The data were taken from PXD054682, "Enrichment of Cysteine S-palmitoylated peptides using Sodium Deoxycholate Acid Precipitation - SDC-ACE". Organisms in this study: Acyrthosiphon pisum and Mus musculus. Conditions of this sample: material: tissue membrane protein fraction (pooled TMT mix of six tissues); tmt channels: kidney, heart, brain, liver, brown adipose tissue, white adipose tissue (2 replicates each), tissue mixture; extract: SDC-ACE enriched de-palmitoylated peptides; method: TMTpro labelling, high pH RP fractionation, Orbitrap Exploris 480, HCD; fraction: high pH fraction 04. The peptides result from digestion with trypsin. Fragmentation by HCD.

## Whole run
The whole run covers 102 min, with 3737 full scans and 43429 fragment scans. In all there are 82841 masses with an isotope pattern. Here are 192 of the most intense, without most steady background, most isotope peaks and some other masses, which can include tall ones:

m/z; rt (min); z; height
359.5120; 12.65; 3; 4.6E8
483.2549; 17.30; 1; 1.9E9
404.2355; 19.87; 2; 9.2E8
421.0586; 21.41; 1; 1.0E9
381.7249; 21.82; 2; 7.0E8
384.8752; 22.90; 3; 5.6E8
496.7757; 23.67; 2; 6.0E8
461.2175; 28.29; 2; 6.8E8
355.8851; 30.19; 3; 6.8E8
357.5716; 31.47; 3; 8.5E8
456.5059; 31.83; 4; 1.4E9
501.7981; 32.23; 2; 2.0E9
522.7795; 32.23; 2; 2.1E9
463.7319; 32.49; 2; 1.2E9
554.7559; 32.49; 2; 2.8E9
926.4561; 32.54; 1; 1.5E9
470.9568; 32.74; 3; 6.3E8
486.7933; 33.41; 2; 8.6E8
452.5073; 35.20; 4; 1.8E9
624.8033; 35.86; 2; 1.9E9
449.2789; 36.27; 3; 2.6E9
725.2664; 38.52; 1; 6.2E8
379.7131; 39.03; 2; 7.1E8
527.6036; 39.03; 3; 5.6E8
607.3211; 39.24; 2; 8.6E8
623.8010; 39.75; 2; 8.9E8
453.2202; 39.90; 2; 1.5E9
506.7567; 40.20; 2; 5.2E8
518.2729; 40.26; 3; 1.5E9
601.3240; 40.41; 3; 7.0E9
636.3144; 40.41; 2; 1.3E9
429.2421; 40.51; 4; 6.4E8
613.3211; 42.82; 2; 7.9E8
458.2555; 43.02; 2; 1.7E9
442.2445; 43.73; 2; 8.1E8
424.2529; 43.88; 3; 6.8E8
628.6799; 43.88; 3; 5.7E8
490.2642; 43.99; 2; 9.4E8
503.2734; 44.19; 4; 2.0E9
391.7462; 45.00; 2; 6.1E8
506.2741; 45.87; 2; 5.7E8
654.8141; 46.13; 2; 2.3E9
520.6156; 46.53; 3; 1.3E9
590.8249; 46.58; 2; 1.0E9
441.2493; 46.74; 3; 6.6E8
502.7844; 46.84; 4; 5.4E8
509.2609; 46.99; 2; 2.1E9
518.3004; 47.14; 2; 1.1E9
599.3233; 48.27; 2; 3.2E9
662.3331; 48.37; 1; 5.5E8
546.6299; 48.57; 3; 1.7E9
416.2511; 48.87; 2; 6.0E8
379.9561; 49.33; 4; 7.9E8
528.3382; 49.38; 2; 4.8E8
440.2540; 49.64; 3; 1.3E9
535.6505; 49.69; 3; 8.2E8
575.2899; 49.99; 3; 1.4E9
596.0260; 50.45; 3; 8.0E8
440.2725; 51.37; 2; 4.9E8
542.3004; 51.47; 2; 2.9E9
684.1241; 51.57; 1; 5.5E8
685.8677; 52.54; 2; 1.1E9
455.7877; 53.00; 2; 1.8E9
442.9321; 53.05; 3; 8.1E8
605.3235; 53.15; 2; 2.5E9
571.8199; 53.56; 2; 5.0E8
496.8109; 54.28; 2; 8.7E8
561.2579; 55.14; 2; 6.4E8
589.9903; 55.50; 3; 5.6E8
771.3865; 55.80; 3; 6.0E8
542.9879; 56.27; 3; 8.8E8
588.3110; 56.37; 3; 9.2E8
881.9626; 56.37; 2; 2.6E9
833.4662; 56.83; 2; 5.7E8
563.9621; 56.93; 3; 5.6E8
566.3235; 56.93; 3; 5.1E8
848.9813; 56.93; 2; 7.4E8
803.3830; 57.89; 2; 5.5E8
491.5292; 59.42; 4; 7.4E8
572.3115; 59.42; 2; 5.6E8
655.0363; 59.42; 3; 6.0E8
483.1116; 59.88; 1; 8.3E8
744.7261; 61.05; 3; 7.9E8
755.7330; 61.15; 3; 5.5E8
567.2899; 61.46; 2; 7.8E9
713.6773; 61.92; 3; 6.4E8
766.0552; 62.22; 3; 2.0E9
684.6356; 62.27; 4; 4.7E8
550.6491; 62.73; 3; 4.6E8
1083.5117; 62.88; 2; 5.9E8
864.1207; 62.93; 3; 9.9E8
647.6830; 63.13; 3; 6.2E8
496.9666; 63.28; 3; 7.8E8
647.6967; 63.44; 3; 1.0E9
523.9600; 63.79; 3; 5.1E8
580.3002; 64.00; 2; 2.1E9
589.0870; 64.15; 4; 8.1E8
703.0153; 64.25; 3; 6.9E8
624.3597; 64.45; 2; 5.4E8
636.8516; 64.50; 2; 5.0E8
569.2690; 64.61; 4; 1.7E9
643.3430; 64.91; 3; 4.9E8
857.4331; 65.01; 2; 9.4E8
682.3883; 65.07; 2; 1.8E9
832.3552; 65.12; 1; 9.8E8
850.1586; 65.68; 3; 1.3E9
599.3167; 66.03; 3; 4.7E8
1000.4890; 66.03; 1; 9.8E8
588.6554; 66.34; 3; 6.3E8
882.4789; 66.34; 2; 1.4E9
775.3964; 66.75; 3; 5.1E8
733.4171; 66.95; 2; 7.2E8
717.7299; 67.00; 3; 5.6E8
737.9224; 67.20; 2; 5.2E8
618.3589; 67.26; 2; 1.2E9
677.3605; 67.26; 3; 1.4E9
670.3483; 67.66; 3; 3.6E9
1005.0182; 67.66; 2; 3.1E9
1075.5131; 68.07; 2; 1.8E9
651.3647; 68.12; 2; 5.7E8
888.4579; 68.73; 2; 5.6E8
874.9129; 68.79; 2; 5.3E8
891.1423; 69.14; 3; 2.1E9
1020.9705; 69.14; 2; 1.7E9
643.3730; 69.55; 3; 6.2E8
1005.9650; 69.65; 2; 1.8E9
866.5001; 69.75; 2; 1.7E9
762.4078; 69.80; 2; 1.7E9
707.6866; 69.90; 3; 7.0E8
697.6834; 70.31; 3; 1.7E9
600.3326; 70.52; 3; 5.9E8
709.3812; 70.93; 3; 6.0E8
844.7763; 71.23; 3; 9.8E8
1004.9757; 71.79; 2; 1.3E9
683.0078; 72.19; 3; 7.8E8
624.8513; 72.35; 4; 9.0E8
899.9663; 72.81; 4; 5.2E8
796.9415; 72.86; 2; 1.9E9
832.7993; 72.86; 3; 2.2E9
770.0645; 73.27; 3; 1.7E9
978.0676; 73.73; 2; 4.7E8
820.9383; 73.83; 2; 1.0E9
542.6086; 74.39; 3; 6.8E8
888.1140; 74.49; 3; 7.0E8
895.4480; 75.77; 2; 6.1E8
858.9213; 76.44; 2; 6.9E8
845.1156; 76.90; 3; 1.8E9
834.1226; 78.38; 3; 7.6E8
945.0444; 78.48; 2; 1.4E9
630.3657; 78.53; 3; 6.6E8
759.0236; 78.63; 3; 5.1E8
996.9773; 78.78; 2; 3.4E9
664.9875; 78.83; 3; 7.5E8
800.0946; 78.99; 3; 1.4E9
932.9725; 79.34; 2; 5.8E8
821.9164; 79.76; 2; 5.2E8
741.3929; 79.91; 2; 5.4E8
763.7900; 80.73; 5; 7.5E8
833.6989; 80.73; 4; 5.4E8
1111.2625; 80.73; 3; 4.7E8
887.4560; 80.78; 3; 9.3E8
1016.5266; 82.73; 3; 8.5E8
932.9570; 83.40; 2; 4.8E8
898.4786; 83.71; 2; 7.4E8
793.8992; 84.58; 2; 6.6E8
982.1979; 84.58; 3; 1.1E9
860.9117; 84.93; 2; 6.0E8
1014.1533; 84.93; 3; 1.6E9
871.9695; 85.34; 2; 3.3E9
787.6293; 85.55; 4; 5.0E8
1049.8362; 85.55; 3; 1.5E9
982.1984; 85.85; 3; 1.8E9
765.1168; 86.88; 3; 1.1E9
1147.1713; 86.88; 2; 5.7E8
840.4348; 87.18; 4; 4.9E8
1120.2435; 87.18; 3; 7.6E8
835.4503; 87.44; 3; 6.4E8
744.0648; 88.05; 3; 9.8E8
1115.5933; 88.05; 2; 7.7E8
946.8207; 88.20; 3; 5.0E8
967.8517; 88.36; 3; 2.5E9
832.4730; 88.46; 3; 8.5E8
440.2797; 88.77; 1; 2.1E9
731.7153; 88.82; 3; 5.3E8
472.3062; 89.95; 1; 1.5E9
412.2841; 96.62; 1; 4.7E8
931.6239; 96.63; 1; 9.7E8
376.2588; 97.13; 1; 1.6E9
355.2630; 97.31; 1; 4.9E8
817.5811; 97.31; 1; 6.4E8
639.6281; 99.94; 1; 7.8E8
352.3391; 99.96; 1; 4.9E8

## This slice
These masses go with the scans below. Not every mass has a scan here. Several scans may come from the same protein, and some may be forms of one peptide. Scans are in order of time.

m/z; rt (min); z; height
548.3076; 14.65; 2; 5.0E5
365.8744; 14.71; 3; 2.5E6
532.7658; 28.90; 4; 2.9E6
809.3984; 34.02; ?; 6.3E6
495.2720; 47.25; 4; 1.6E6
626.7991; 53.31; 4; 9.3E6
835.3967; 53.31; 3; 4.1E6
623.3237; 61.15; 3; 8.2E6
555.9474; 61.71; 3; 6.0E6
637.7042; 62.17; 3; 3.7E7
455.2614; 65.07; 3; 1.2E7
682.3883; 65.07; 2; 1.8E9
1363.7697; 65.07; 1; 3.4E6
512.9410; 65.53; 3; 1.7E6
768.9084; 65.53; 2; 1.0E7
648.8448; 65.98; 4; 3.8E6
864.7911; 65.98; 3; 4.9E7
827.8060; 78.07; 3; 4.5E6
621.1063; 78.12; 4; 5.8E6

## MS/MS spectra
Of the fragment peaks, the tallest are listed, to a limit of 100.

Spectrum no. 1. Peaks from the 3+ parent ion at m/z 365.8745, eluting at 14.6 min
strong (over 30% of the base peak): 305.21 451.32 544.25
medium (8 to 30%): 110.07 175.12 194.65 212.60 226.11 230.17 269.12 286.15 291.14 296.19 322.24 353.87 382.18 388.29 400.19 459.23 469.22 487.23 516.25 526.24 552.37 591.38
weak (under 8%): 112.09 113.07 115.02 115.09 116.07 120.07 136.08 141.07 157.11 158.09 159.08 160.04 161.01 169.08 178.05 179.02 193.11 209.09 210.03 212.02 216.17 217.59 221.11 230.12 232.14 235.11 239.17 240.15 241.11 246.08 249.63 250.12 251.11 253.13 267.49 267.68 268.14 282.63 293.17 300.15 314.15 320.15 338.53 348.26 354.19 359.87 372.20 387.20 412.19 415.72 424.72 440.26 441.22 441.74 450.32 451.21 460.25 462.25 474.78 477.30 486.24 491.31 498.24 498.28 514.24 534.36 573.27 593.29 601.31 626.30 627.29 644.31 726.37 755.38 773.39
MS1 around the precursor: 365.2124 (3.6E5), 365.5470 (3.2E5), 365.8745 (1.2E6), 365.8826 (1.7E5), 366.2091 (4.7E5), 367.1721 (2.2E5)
Interpreted peaks:
451.32: y1
552.37: y2
286.15: b2
400.19: b3
487.23: b4
544.25: b5
534.36: y2-H2O
267.68: y2-H2O²⁺
591.38: y3-H2O
296.19: y3-H2O²⁺
474.78: y6-H2O²⁺
268.14: b2-H2O
269.12: b2-NH3
382.18: b3-H2O
469.22: b4-H2O
235.11: b4-H2O²⁺
526.24: b5-H2O
627.29: b6-H2O
314.15: b6-H2O²⁺
372.20: a3
459.23: a4
516.25: a5
359.87: prec-H2O³⁺
112.09: imm. R-NH3
305.21: tag ion
Candidates, best first:
#1 ERNSGTK[+304.2071] - confident
Protein: NADH dehydrogenase [ubiquinone] flavoprotein 1, mitochondrial (Ndufv1, Q91YT0)

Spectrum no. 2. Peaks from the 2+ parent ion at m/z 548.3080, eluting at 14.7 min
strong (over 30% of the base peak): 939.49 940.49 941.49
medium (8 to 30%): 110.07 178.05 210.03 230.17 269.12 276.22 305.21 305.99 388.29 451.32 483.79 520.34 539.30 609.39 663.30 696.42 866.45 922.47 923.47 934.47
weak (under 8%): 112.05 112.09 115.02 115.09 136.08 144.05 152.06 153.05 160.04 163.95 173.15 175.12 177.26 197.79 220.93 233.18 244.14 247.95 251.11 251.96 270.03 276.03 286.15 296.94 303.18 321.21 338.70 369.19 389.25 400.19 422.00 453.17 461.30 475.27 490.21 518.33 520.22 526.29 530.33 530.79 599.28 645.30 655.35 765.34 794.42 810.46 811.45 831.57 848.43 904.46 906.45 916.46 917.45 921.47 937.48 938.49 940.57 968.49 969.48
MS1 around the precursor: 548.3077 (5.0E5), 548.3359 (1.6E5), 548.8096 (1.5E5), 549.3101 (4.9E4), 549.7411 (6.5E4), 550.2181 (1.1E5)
The same neutral mass as scan 1, in a different charge state and at about the same time. Recurring here: scan 1's b2, b3 and y1.
Interpreted peaks:
451.32: y1
609.39: y3
696.42: y4
810.46: y5
483.79: y6²⁺
286.15: b2
400.19: b3
645.30: b6
475.27: y6-NH3²⁺
269.12: b2-NH3
539.30: prec-H2O²⁺
112.09: imm. R-NH3
305.21: tag ion
Candidates, best first:
#1 ERNSGTK[+304.2071] - tentative
Protein: NADH dehydrogenase [ubiquinone] flavoprotein 1, mitochondrial (Ndufv1, Q91YT0), if the peptide is right

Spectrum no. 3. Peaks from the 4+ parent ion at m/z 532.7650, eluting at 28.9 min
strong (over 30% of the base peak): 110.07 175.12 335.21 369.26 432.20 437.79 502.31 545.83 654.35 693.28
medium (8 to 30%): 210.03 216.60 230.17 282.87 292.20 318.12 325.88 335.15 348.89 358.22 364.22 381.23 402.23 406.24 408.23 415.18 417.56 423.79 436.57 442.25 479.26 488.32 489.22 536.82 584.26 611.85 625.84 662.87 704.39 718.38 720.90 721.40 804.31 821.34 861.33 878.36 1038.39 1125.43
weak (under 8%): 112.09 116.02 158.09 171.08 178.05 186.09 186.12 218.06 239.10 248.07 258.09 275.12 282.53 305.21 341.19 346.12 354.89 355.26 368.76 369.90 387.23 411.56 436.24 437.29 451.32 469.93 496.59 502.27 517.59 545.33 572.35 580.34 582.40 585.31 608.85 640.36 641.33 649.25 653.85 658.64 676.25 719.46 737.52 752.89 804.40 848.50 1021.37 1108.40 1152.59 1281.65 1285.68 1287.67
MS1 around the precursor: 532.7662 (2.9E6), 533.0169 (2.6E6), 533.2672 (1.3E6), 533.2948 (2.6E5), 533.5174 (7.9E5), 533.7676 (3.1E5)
Interpreted peaks:
175.12: y1
335.15: y2
432.20: y3
216.60: y3²⁺
693.28: y5
821.34: y6
878.36: y7
1038.39: y8
1125.43: y9
737.52: b1
369.26: b1²⁺
437.79: b2²⁺
292.20: b2³⁺
502.31: b3²⁺
335.21: b3³⁺
545.83: b4²⁺
364.22: b4³⁺
625.84: b5²⁺
417.56: b5³⁺
654.35: b6²⁺
436.57: b6³⁺
718.38: b7²⁺
479.26: b7³⁺
158.09: y1-NH3
318.12: y2-NH3
415.18: y3-NH3
676.25: y5-NH3
804.31: y6-NH3
861.33: y7-NH3
1021.37: y8-NH3
1108.40: y9-NH3
536.82: b4-H2O²⁺
186.09: int GQ
218.06: int C[+57.0215]G
248.07: int SC[+57.0215]
258.09: int PC[+57.0215]
346.12: int C[+57.0215]GQ
110.07: imm. H
112.09: imm. R-NH3
305.21: tag ion
Candidates, best first:
#1 [+304.2071]-K[+304.2071]HESC[+57.0215]GQC[+57.0215]TPC[+57.0215]R - confident
Protein: NADH dehydrogenase [ubiquinone] flavoprotein 1, mitochondrial (Ndufv1, Q91YT0)

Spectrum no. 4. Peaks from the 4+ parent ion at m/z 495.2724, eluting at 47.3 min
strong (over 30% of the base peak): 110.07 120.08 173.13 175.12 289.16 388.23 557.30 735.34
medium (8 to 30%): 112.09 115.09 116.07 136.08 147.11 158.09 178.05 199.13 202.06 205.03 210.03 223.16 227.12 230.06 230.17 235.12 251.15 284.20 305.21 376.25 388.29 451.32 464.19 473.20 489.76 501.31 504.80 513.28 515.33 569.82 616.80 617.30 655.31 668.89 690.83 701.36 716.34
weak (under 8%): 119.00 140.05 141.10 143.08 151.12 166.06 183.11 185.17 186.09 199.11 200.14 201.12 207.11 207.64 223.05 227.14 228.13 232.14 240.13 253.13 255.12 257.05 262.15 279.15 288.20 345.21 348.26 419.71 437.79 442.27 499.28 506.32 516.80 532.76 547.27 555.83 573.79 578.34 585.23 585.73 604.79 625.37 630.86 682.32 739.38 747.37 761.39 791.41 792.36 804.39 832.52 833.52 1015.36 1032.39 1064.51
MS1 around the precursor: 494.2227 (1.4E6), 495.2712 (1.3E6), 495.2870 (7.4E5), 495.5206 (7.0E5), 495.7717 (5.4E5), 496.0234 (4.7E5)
Interpreted peaks:
175.12: y1
232.14: y2
289.16: y3
388.23: y4
501.31: y5
516.80: b6²⁺
630.86: b8²⁺
739.38: b10²⁺
158.09: y1-NH3
110.07: imm. H
112.09: imm. R-NH3
305.21: tag ion
Candidates, best first:
#1 HDPHK[+304.2071]LVEGC[+57.0215]LVGGR - confident
Protein: NADH dehydrogenase [ubiquinone] flavoprotein 1, mitochondrial (Ndufv1, Q91YT0)

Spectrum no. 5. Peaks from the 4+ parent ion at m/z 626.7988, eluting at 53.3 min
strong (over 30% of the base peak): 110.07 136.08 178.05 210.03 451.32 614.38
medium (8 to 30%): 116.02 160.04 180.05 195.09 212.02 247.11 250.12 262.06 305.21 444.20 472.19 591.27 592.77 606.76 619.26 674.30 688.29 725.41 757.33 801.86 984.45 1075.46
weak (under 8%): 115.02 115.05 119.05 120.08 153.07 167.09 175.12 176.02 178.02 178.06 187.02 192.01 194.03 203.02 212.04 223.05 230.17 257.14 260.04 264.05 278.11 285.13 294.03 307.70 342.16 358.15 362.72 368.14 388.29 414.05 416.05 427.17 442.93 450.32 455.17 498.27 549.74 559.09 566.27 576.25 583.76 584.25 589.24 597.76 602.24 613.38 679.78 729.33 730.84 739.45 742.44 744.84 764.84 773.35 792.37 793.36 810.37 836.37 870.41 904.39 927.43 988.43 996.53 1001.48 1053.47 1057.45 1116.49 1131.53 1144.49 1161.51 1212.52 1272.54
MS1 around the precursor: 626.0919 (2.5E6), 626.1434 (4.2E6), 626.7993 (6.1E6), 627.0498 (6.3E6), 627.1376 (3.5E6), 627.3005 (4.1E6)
Interpreted peaks:
451.32: y1
614.38: y2
307.70: y2²⁺
742.44: y3
278.11: b2
472.19: b4
619.26: b5
988.43: b9
1075.46: b10
1212.52: b11
606.76: b11²⁺
688.29: b12²⁺
744.84: b13²⁺
801.86: b15²⁺
725.41: y3-NH3
455.17: b4-NH3
602.24: b5-NH3
1057.45: b10-H2O
597.76: b11-H2O²⁺
679.78: b12-NH3²⁺
764.84: b14-NH3²⁺
250.12: a2
444.20: a4
591.27: a5
115.05: int GG
167.09: int GH-CO
195.09: int GH
257.14: int HF-CO
285.13: int HF
342.16: int GHF
358.15: int YGH
110.07: imm. H
120.08: imm. F
136.08: imm. Y
305.21: tag ion
Candidates, best first:
#1 NYGHFPGTNSHYLGGC[+57.0215]QYK[+304.2071] - confident
Protein: Calcium-independent phospholipase A2-gamma (Pnpla8, Q8K1N1)

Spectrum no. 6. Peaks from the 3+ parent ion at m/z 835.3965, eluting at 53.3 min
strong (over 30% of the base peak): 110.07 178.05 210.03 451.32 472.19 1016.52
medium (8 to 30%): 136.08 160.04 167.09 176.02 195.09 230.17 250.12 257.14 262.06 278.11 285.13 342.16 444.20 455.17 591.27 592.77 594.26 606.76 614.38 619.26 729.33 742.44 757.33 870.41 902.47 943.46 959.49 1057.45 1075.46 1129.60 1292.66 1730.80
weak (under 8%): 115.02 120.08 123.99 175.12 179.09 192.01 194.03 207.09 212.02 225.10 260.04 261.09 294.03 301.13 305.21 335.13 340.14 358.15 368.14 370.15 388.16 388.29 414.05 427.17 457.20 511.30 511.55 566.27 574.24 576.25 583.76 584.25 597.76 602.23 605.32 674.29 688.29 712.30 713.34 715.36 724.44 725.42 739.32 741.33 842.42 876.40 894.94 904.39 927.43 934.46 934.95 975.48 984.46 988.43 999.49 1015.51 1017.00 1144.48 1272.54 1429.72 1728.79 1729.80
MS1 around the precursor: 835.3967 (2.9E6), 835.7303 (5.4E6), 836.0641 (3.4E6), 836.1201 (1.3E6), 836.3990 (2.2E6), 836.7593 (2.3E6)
The same neutral mass as scan 5, at another charge and at about the same time. Shared peaks include scan 5's b5, b9, b10, b11²⁺, b12²⁺, y1, y2 and y3.
Interpreted peaks:
451.32: y1
614.38: y2
742.44: y3
902.47: y4
959.49: y5
1016.52: y6
1129.60: y7
1292.66: y8
1429.72: y9
715.36: y9²⁺
894.94: y13²⁺
943.46: y14²⁺
1017.00: y15²⁺
278.11: b2
335.13: b3
472.19: b4
619.26: b5
988.43: b9
1075.46: b10
606.76: b11²⁺
688.29: b12²⁺
724.44: y3-H2O
725.42: y3-NH3
999.49: y6-NH3
934.46: y14-H2O²⁺
934.95: y14-NH3²⁺
261.09: b2-NH3
455.17: b4-NH3
602.23: b5-NH3
301.13: b5-H2O²⁺
1057.45: b10-H2O
597.76: b11-H2O²⁺
250.12: a2
444.20: a4
591.27: a5
167.09: int GH-CO
195.09: int GH
207.09: int SH-H2O
225.10: int SH
257.14: int HF-CO
285.13: int HF
342.16: int GHF
358.15: int YGH
370.15: int SHY-H2O
388.16: int SHY
457.20: int PGTNS
594.26: int PGTNSH
110.07: imm. H
120.08: imm. F
136.08: imm. Y
305.21: tag ion
Candidates, best first:
#1 NYGHFPGTNSHYLGGC[+57.0215]QYK[+304.2071] - confident
Protein: Calcium-independent phospholipase A2-gamma (Pnpla8, Q8K1N1)

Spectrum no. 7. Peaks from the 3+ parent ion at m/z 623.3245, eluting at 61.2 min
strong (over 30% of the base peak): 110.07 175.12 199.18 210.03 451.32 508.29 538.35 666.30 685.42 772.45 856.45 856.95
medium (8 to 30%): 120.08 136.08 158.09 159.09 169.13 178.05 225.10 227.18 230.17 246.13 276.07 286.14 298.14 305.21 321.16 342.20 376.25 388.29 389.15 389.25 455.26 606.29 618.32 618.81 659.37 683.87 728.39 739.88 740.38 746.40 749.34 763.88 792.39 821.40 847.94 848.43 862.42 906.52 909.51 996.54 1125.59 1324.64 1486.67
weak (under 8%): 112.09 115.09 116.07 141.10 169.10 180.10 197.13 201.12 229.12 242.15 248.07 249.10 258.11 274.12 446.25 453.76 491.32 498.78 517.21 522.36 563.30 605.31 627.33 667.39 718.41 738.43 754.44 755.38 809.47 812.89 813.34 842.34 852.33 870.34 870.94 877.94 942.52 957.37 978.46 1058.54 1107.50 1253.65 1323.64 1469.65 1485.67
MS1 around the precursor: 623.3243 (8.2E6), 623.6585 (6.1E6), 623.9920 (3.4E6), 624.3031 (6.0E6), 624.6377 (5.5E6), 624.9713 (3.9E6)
Interpreted peaks:
451.32: y1
538.35: y2
685.42: y3
772.45: y4
909.51: y5
455.26: y5²⁺
996.54: y6
498.78: y6²⁺
1125.59: y7
563.30: y7²⁺
1253.65: y8
627.33: y8²⁺
683.87: y9²⁺
763.88: y10²⁺
821.40: y11²⁺
877.94: y12²⁺
227.18: b2
342.20: b3
754.44: y4-H2O
446.25: y5-H2O²⁺
618.32: y8-H2O²⁺
618.81: y8-NH3²⁺
812.89: y11-NH3²⁺
199.18: a2
389.15: int LDC[+57.0215]
517.21: int DC[+57.0215]LQ
110.07: imm. H
120.08: imm. F
305.21: tag ion
Candidates, best first:
#1 LLDC[+57.0215]LQESHSFSK[+304.2071] - confident
Protein: Brefeldin A-inhibited guanine nucleotide-exchange protein 2 (Arfgef2, A2A5R2)

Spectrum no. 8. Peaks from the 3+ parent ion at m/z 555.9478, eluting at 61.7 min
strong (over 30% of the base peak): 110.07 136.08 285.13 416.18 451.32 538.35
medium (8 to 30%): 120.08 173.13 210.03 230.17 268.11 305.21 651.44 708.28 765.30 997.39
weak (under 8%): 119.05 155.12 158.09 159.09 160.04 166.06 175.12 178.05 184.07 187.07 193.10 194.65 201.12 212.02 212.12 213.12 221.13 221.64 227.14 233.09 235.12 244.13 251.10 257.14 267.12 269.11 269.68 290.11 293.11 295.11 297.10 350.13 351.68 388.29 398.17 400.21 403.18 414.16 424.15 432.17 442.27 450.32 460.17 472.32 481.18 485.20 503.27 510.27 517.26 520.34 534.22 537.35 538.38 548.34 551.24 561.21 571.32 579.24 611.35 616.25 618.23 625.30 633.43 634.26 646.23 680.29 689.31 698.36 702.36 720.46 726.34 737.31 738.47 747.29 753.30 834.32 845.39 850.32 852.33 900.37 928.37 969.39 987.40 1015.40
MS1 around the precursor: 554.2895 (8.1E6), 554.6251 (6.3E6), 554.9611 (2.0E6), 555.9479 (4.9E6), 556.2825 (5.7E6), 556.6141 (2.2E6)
Interpreted peaks:
451.32: y1
538.35: y2
269.68: y2²⁺
651.44: y3
738.47: y4
285.13: b2
416.18: b3
579.24: b4
708.28: b5
765.30: b6
928.37: b7
1015.40: b8
520.34: y2-H2O
633.43: y3-H2O
720.46: y4-H2O
398.17: b3-H2O
747.29: b6-H2O
997.39: b8-H2O
257.14: a2
551.24: a4
680.29: a5
737.31: a6
900.37: a7
987.40: a8
173.13: int SL-CO
187.07: int EG
201.12: int SL
233.09: int YS-H2O
251.10: int YS
267.12: int MY-CO
269.11: int HM
293.11: int YE
295.11: int MY
350.13: int YEG
424.15: int MYE
432.17: int HMY
481.18: int MYEG
561.21: int HMYE
110.07: imm. H
120.08: imm. F
136.08: imm. Y
305.21: tag ion
Candidates, best first:
#1 FHMYEGYSLSK[+304.2071] - confident
Protein: Purine nucleoside phosphorylase (Pnp, P23492)

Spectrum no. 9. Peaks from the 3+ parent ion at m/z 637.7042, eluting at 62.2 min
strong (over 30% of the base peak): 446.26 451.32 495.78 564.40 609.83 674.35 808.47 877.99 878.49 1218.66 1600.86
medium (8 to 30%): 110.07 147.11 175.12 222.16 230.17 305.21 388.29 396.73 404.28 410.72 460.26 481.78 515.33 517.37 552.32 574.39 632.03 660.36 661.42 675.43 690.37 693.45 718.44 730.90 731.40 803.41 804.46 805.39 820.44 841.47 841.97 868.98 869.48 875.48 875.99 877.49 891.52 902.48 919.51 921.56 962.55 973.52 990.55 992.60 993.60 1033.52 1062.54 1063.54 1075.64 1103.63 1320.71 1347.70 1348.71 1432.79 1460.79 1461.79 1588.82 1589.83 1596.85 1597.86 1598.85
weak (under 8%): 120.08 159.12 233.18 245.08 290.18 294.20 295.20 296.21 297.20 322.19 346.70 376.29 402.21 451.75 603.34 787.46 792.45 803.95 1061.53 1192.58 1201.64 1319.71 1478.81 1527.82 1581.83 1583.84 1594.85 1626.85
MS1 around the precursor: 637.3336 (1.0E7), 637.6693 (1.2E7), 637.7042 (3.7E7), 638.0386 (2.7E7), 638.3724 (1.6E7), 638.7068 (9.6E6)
Interpreted peaks:
451.32: y1
564.40: y2
693.45: y3
808.47: y4
921.56: y5
992.60: y6
346.70: b3²⁺
820.44: b4
410.72: b4²⁺
919.51: b5
460.26: b5²⁺
990.55: b6
495.78: b6²⁺
1103.63: b7
552.32: b7²⁺
1218.66: b8
609.83: b8²⁺
1347.70: b9
674.35: b9²⁺
1460.79: b10
730.90: b10²⁺
675.43: y3-H2O
1432.79: y10-H2O
515.33: b2-NH3
803.41: b4-NH3
402.21: b4-NH3²⁺
902.48: b5-NH3
451.75: b5-NH3²⁺
973.52: b6-NH3
1201.64: b8-NH3
792.45: a4
891.52: a5
962.55: a6
1075.64: a7
1319.71: a9
632.03: prec-NH3³⁺
245.08: int DE
305.21: tag ion
731.40: b10²⁺+i
993.60: y6+i
1320.71: a9+i
1348.71: b9+i
1461.79: b10+i
Candidates, best first:
#1 [+304.2071]-RAC[+57.0215]QVALDEIK[+304.2071] - confident
Protein: Brefeldin A-inhibited guanine nucleotide-exchange protein 2 (Arfgef2, A2A5R2)

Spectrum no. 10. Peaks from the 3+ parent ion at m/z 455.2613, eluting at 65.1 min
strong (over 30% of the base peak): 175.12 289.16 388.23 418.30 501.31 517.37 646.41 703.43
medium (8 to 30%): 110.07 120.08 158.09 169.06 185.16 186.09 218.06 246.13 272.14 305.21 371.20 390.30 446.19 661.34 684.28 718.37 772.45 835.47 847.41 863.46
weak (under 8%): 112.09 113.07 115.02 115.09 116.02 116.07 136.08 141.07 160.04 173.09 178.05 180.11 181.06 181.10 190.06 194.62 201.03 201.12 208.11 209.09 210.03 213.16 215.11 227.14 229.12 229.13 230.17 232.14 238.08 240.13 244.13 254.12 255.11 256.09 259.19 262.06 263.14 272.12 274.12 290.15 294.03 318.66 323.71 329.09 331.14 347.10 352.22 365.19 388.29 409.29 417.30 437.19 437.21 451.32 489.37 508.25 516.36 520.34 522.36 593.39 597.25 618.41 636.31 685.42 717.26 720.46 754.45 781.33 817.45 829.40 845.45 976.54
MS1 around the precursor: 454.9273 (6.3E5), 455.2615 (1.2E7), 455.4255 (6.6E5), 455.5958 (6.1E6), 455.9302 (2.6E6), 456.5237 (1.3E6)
Against scan 4, the neutral mass is about 614.30 Da lighter. The peaks in common include that scan's y1, y2, y3, y4 and y5.
Interpreted peaks:
175.12: y1
232.14: y2
289.16: y3
388.23: y4
194.62: y4²⁺
501.31: y5
661.34: y6
718.37: y7
847.41: y8
418.30: b1
517.37: b2
646.41: b3
703.43: b4
863.46: b5
976.54: b6
158.09: y1-NH3
215.11: y2-NH3
272.14: y3-NH3
371.20: y4-NH3
829.40: y8-H2O
685.42: b4-H2O
845.45: b5-H2O
390.30: a1
489.37: a2
618.41: a3
835.47: a5
185.16: int LV-CO
190.06: int GC[+57.0215]-CO
201.12: int VE-CO
213.16: int LV
218.06: int GC[+57.0215]
229.12: int VE
246.13: int C[+57.0215]L-CO
274.12: int C[+57.0215]L
329.09: int EGC[+57.0215]-H2O
331.14: int GC[+57.0215]L
347.10: int EGC[+57.0215]
112.09: imm. R-NH3
305.21: tag ion
Candidates, best first:
#1 [+304.2071]-LVEGC[+57.0215]LVGGR - confident
Protein: NADH dehydrogenase [ubiquinone] flavoprotein 1, mitochondrial (Ndufv1, Q91YT0)

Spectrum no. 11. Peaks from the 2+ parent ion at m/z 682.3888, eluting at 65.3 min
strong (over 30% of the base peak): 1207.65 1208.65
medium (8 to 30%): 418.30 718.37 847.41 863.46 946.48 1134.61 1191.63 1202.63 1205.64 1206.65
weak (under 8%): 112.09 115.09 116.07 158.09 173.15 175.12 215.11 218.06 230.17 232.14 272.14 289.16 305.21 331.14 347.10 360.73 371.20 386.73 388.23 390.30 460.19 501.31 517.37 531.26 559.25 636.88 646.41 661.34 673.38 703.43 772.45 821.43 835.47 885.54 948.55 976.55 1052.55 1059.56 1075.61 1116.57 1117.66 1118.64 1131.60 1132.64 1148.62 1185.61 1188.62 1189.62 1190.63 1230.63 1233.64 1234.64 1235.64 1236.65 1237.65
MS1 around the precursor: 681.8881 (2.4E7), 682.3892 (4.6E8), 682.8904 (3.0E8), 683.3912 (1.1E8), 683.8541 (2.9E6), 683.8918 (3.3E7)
The same neutral mass as scan 10, in a different charge state and at about the same time. Shared peaks include that scan's y1, y2, y3, y4, y5, y6, y7 and y8.
Interpreted peaks:
175.12: y1
232.14: y2
289.16: y3
388.23: y4
501.31: y5
661.34: y6
718.37: y7
847.41: y8
946.48: y9
418.30: b1
517.37: b2
646.41: b3
703.43: b4
863.46: b5
976.55: b6
1075.61: b7
1132.64: b8
158.09: y1-NH3
215.11: y2-NH3
272.14: y3-NH3
371.20: y4-NH3
390.30: a1
835.47: a5
948.55: a6
673.38: prec-H2O²⁺
331.14: int GC[+57.0215]L
347.10: int EGC[+57.0215]
460.19: int EGC[+57.0215]L
112.09: imm. R-NH3
305.21: tag ion
Candidates, best first:
#1 [+304.2071]-LVEGC[+57.0215]LVGGR - confident
Protein: NADH dehydrogenase [ubiquinone] flavoprotein 1, mitochondrial (Ndufv1, Q91YT0)

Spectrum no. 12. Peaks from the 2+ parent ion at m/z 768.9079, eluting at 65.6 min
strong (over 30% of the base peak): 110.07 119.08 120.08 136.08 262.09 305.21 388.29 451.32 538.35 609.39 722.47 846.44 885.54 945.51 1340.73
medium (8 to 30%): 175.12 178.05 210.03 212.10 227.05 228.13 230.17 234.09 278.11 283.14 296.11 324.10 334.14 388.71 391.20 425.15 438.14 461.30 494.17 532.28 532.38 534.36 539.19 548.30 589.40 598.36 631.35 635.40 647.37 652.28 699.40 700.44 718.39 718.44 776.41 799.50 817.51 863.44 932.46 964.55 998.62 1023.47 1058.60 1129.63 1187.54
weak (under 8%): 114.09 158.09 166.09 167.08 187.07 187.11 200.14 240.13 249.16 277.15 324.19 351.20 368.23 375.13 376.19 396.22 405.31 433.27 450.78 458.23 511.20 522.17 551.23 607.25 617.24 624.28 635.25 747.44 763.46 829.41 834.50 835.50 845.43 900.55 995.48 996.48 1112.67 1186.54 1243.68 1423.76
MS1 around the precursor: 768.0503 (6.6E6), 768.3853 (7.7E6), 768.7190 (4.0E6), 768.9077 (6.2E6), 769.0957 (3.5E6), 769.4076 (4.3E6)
Interpreted peaks:
451.32: y1
538.35: y2
609.39: y3
722.47: y4
885.54: y5
998.62: y6
1112.67: y7
718.39: y9²⁺
262.09: b2
425.15: b3
539.19: b4
652.28: b5
522.17: b4-NH3
635.25: b5-NH3
234.09: a2
511.20: a4
624.28: a5
391.20: int YNI
438.14: int C[+57.0215]YN
551.23: int C[+57.0215]YNI
136.08: imm. Y
305.21: tag ion
Candidates, best first:
#1 TC[+57.0215]YNIYLASK[+304.2071] - confident
Protein: Brefeldin A-inhibited guanine nucleotide-exchange protein 2 (Arfgef2, A2A5R2) (or a close relative)

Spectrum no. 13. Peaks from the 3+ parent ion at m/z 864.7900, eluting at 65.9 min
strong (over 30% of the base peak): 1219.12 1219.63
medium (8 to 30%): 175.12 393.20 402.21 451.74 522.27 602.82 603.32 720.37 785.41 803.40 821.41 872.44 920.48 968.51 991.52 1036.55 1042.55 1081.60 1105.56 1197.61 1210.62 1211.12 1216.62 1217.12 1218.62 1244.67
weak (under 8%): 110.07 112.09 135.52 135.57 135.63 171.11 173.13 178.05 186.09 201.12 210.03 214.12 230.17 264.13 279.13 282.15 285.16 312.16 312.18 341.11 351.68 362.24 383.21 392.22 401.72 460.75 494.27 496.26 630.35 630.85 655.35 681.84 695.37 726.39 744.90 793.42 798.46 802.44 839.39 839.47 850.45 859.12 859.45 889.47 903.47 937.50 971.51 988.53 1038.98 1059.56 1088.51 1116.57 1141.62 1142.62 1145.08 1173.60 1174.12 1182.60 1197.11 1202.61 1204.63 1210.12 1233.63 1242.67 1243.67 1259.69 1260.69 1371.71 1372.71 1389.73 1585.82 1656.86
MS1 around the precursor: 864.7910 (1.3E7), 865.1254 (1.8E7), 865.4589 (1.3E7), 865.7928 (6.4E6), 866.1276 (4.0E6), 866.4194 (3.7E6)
Interpreted peaks:
175.12: y1
802.44: y6
401.72: y6²⁺
889.47: y7
988.53: y8
1259.69: y11
630.35: y11²⁺
362.24: b1
522.27: b2
720.37: b4
821.41: b5
920.48: b6
991.52: b7
1105.56: b8
1204.63: b9
785.41: y6-NH3
872.44: y7-NH3
971.51: y8-NH3
1042.55: y9-NH3
1141.62: y10-NH3
1242.67: y11-NH3
1371.71: y12-NH3
803.40: b5-H2O
494.27: a2
793.42: a5
859.12: prec-NH3³⁺
285.16: int VAN
112.09: imm. R-NH3
630.85: y11²⁺+i
859.45: prec-NH3³⁺+i
1142.62: y10-NH3+i
1243.67: y11-NH3+i
1260.69: y11+i
1372.71: y12-NH3+i
Candidates, best first:
#1 [+304.2071]-GC[+57.0215]PTTVANVETVAVSPTIC[+57.0215]RR - confident
Protein: NADH dehydrogenase [ubiquinone] flavoprotein 1, mitochondrial (Ndufv1, Q91YT0)

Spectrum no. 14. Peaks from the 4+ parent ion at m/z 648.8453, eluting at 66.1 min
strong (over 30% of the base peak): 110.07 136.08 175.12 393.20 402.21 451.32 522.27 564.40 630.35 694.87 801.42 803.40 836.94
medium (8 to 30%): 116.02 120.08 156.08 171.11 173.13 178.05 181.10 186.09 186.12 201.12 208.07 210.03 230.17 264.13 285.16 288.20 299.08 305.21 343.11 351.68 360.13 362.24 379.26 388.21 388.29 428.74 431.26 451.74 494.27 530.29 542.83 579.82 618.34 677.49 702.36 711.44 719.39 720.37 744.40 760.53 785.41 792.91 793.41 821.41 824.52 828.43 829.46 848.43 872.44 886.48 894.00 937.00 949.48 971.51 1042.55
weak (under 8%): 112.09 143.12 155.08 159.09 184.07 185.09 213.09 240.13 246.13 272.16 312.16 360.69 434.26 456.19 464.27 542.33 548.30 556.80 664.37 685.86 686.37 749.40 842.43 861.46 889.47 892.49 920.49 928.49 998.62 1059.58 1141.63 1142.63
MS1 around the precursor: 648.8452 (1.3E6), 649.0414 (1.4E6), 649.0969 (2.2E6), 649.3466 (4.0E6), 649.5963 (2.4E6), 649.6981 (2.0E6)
Same neutral mass as scan 13, in a different charge state and at about the same time. Shared peaks include scan 13's b1, b2, b4, b5, b6, y1, y7 and y11²⁺.
Interpreted peaks:
175.12: y1
246.13: y3²⁺
889.47: y7
1059.58: y9
530.29: y9²⁺
579.82: y10²⁺
630.35: y11²⁺
694.87: y12²⁺
744.40: y13²⁺
801.42: y14²⁺
836.94: y15²⁺
886.48: y16²⁺
937.00: y17²⁺
362.24: b1
522.27: b2
720.37: b4
821.41: b5
920.49: b6
785.41: y6-NH3
872.44: y7-NH3
971.51: y8-NH3
1042.55: y9-NH3
685.86: y12-H2O²⁺
792.91: y14-NH3²⁺
828.43: y15-NH3²⁺
928.49: y17-NH3²⁺
702.36: b4-H2O
803.40: b5-H2O
494.27: a2
892.49: a6
143.12: int VA-CO
171.11: int VA
173.13: int TV-CO
185.09: int SP
186.09: int AN
201.12: int TV
272.16: int TVA
285.16: int VAN
112.09: imm. R-NH3
305.21: tag ion
686.37: y12-H2O²⁺+i
793.41: y14-NH3²⁺+i
Candidates, best first:
#1 [+304.2071]-GC[+57.0215]PTTVANVETVAVSPTIC[+57.0215]RR - confident
Protein: NADH dehydrogenase [ubiquinone] flavoprotein 1, mitochondrial (Ndufv1, Q91YT0)

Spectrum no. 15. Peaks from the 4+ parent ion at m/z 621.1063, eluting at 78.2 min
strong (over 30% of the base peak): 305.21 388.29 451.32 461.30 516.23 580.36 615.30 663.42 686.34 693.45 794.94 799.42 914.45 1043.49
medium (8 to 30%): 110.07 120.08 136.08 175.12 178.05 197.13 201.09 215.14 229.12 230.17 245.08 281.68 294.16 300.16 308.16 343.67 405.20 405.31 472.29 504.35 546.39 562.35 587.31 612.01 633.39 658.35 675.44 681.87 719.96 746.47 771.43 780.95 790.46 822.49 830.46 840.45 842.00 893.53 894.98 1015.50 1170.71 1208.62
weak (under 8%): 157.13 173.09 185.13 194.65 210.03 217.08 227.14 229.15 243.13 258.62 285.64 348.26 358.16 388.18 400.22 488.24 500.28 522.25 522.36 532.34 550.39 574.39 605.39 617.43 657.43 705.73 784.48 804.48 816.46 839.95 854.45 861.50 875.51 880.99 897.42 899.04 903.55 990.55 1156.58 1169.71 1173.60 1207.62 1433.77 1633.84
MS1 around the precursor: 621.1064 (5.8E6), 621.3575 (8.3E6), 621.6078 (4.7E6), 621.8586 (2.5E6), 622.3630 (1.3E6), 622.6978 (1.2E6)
Interpreted peaks:
451.32: y1
580.36: y2
693.45: y3
822.49: y4
893.53: y5
663.42: y6²⁺
719.96: y7²⁺
784.48: y8²⁺
842.00: y9²⁺
388.18: b3
516.23: b4
258.62: b4²⁺
615.30: b5
308.16: b5²⁺
686.34: b6
343.67: b6²⁺
799.42: b7
400.22: b7²⁺
914.45: b8
1043.49: b9
522.25: b9²⁺
1156.58: b10
794.94: b11²⁺
830.46: b12²⁺
894.98: b13²⁺
562.35: y2-H2O
281.68: y2-H2O²⁺
675.44: y3-H2O
804.48: y4-H2O
875.51: y5-H2O
897.42: b8-NH3
488.24: a4
587.31: a5
658.35: a6
771.43: a7
1015.50: a9
157.13: int AL-CO
173.09: int AE-CO
185.13: int AL
201.09: int AE
215.14: int EI-CO
217.08: int DE-CO
229.12: int LD
243.13: int EI
245.08: int DE
300.16: int ALD
358.16: int LDE
504.35: int K[+304.2071]A
546.39: int IK[+304.2071]
617.43: int IK[+304.2071]A
633.39: int K[+304.2071]AE
746.47: int EIK[+304.2071]A
790.46: int DEIK[+304.2071]
305.21: tag ion
Candidates, best first:
#1 RAC[+57.0215]QVALDEIK[+304.2071]AELEK[+304.2071] - confident
Protein: Brefeldin A-inhibited guanine nucleotide-exchange protein 2 (Arfgef2, A2A5R2)

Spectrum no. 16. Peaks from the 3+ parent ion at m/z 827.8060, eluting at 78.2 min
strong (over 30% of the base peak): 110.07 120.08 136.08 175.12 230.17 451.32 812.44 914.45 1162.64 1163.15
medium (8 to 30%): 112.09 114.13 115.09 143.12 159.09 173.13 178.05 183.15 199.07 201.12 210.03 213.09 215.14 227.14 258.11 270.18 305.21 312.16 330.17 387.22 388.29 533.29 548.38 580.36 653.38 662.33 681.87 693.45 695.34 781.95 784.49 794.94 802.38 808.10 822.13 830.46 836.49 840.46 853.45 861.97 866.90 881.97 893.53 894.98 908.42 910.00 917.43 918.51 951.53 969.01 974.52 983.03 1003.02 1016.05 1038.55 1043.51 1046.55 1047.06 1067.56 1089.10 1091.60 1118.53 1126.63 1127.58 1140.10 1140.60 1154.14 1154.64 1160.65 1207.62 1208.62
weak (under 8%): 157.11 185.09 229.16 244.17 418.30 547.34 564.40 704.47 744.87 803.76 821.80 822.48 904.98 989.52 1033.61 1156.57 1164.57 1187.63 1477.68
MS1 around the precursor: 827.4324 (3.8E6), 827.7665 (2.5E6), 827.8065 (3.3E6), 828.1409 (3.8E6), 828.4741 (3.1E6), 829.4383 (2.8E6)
Same neutral mass as scan 15, at another charge and at about the same time. Shared peaks include scan 15's b12²⁺, b13²⁺, y1, y2, y3, y4, y5 and y8²⁺.
Interpreted peaks:
451.32: y1
580.36: y2
693.45: y3
822.48: y4
893.53: y5
784.49: y8²⁺
1163.15: y15²⁺
914.45: b8
1156.57: b10
794.94: b11²⁺
830.46: b12²⁺
894.98: b13²⁺
951.53: b14²⁺
1016.05: b15²⁺
1154.64: y15-NH3²⁺
821.80: prec-H2O³⁺
822.13: prec-NH3³⁺
112.09: imm. R-NH3
305.21: tag ion
Candidates, best first:
#1 RAC[+57.0215]QVALDEIK[+304.2071]AELEK[+304.2071] - confident
Protein: Brefeldin A-inhibited guanine nucleotide-exchange protein 2 (Arfgef2, A2A5R2)

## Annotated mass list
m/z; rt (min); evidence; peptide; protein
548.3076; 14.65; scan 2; ERNSGTK[+304.2071] (uncertain); Ndufv1, if the peptide is right
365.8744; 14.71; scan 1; ERNSGTK[+304.2071]; Ndufv1
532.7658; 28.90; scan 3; [+304.2071]-K[+304.2071]HESC[+57.0215]GQC[+57.0215]TPC[+57.0215]R; Ndufv1
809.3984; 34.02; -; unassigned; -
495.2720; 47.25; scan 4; HDPHK[+304.2071]LVEGC[+57.0215]LVGGR; Ndufv1
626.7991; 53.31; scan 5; NYGHFPGTNSHYLGGC[+57.0215]QYK[+304.2071]; Pnpla8
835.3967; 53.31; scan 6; NYGHFPGTNSHYLGGC[+57.0215]QYK[+304.2071]; Pnpla8
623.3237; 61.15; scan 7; LLDC[+57.0215]LQESHSFSK[+304.2071]; Arfgef2
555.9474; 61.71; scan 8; FHMYEGYSLSK[+304.2071]; Pnp
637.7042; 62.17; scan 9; [+304.2071]-RAC[+57.0215]QVALDEIK[+304.2071]; Arfgef2
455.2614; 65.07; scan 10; [+304.2071]-LVEGC[+57.0215]LVGGR; Ndufv1
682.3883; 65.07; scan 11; [+304.2071]-LVEGC[+57.0215]LVGGR; Ndufv1
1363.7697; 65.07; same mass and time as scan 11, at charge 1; [+304.2071]-LVEGC[+57.0215]LVGGR; Ndufv1
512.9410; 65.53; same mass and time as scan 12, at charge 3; TC[+57.0215]YNIYLASK[+304.2071]; Arfgef2 (or a close relative)
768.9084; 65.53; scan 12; TC[+57.0215]YNIYLASK[+304.2071]; Arfgef2 (or a close relative)
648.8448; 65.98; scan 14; [+304.2071]-GC[+57.0215]PTTVANVETVAVSPTIC[+57.0215]RR; Ndufv1
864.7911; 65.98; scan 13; [+304.2071]-GC[+57.0215]PTTVANVETVAVSPTIC[+57.0215]RR; Ndufv1
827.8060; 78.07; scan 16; RAC[+57.0215]QVALDEIK[+304.2071]AELEK[+304.2071]; Arfgef2
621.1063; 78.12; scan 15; RAC[+57.0215]QVALDEIK[+304.2071]AELEK[+304.2071]; Arfgef2

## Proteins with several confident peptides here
- Scans 1, 3, 4, 10, 11, 13 and 14: 5 peptides of NADH dehydrogenase [ubiquinone] flavoprotein 1, mitochondrial (Ndufv1, Q91YT0). These scans cover residues 133-147, 237-257, 268-274 and 375-386 of its 464 residues. Scan 2 may belong here too.
- Scans 7, 9, 12, 15 and 16: 4 peptides of Brefeldin A-inhibited guanine nucleotide-exchange protein 2 (Arfgef2, A2A5R2). These scans cover residues 34-49, 165-174 and 1621-1633 of its 1792 residues. 1 of the peptides could also come from a close relative.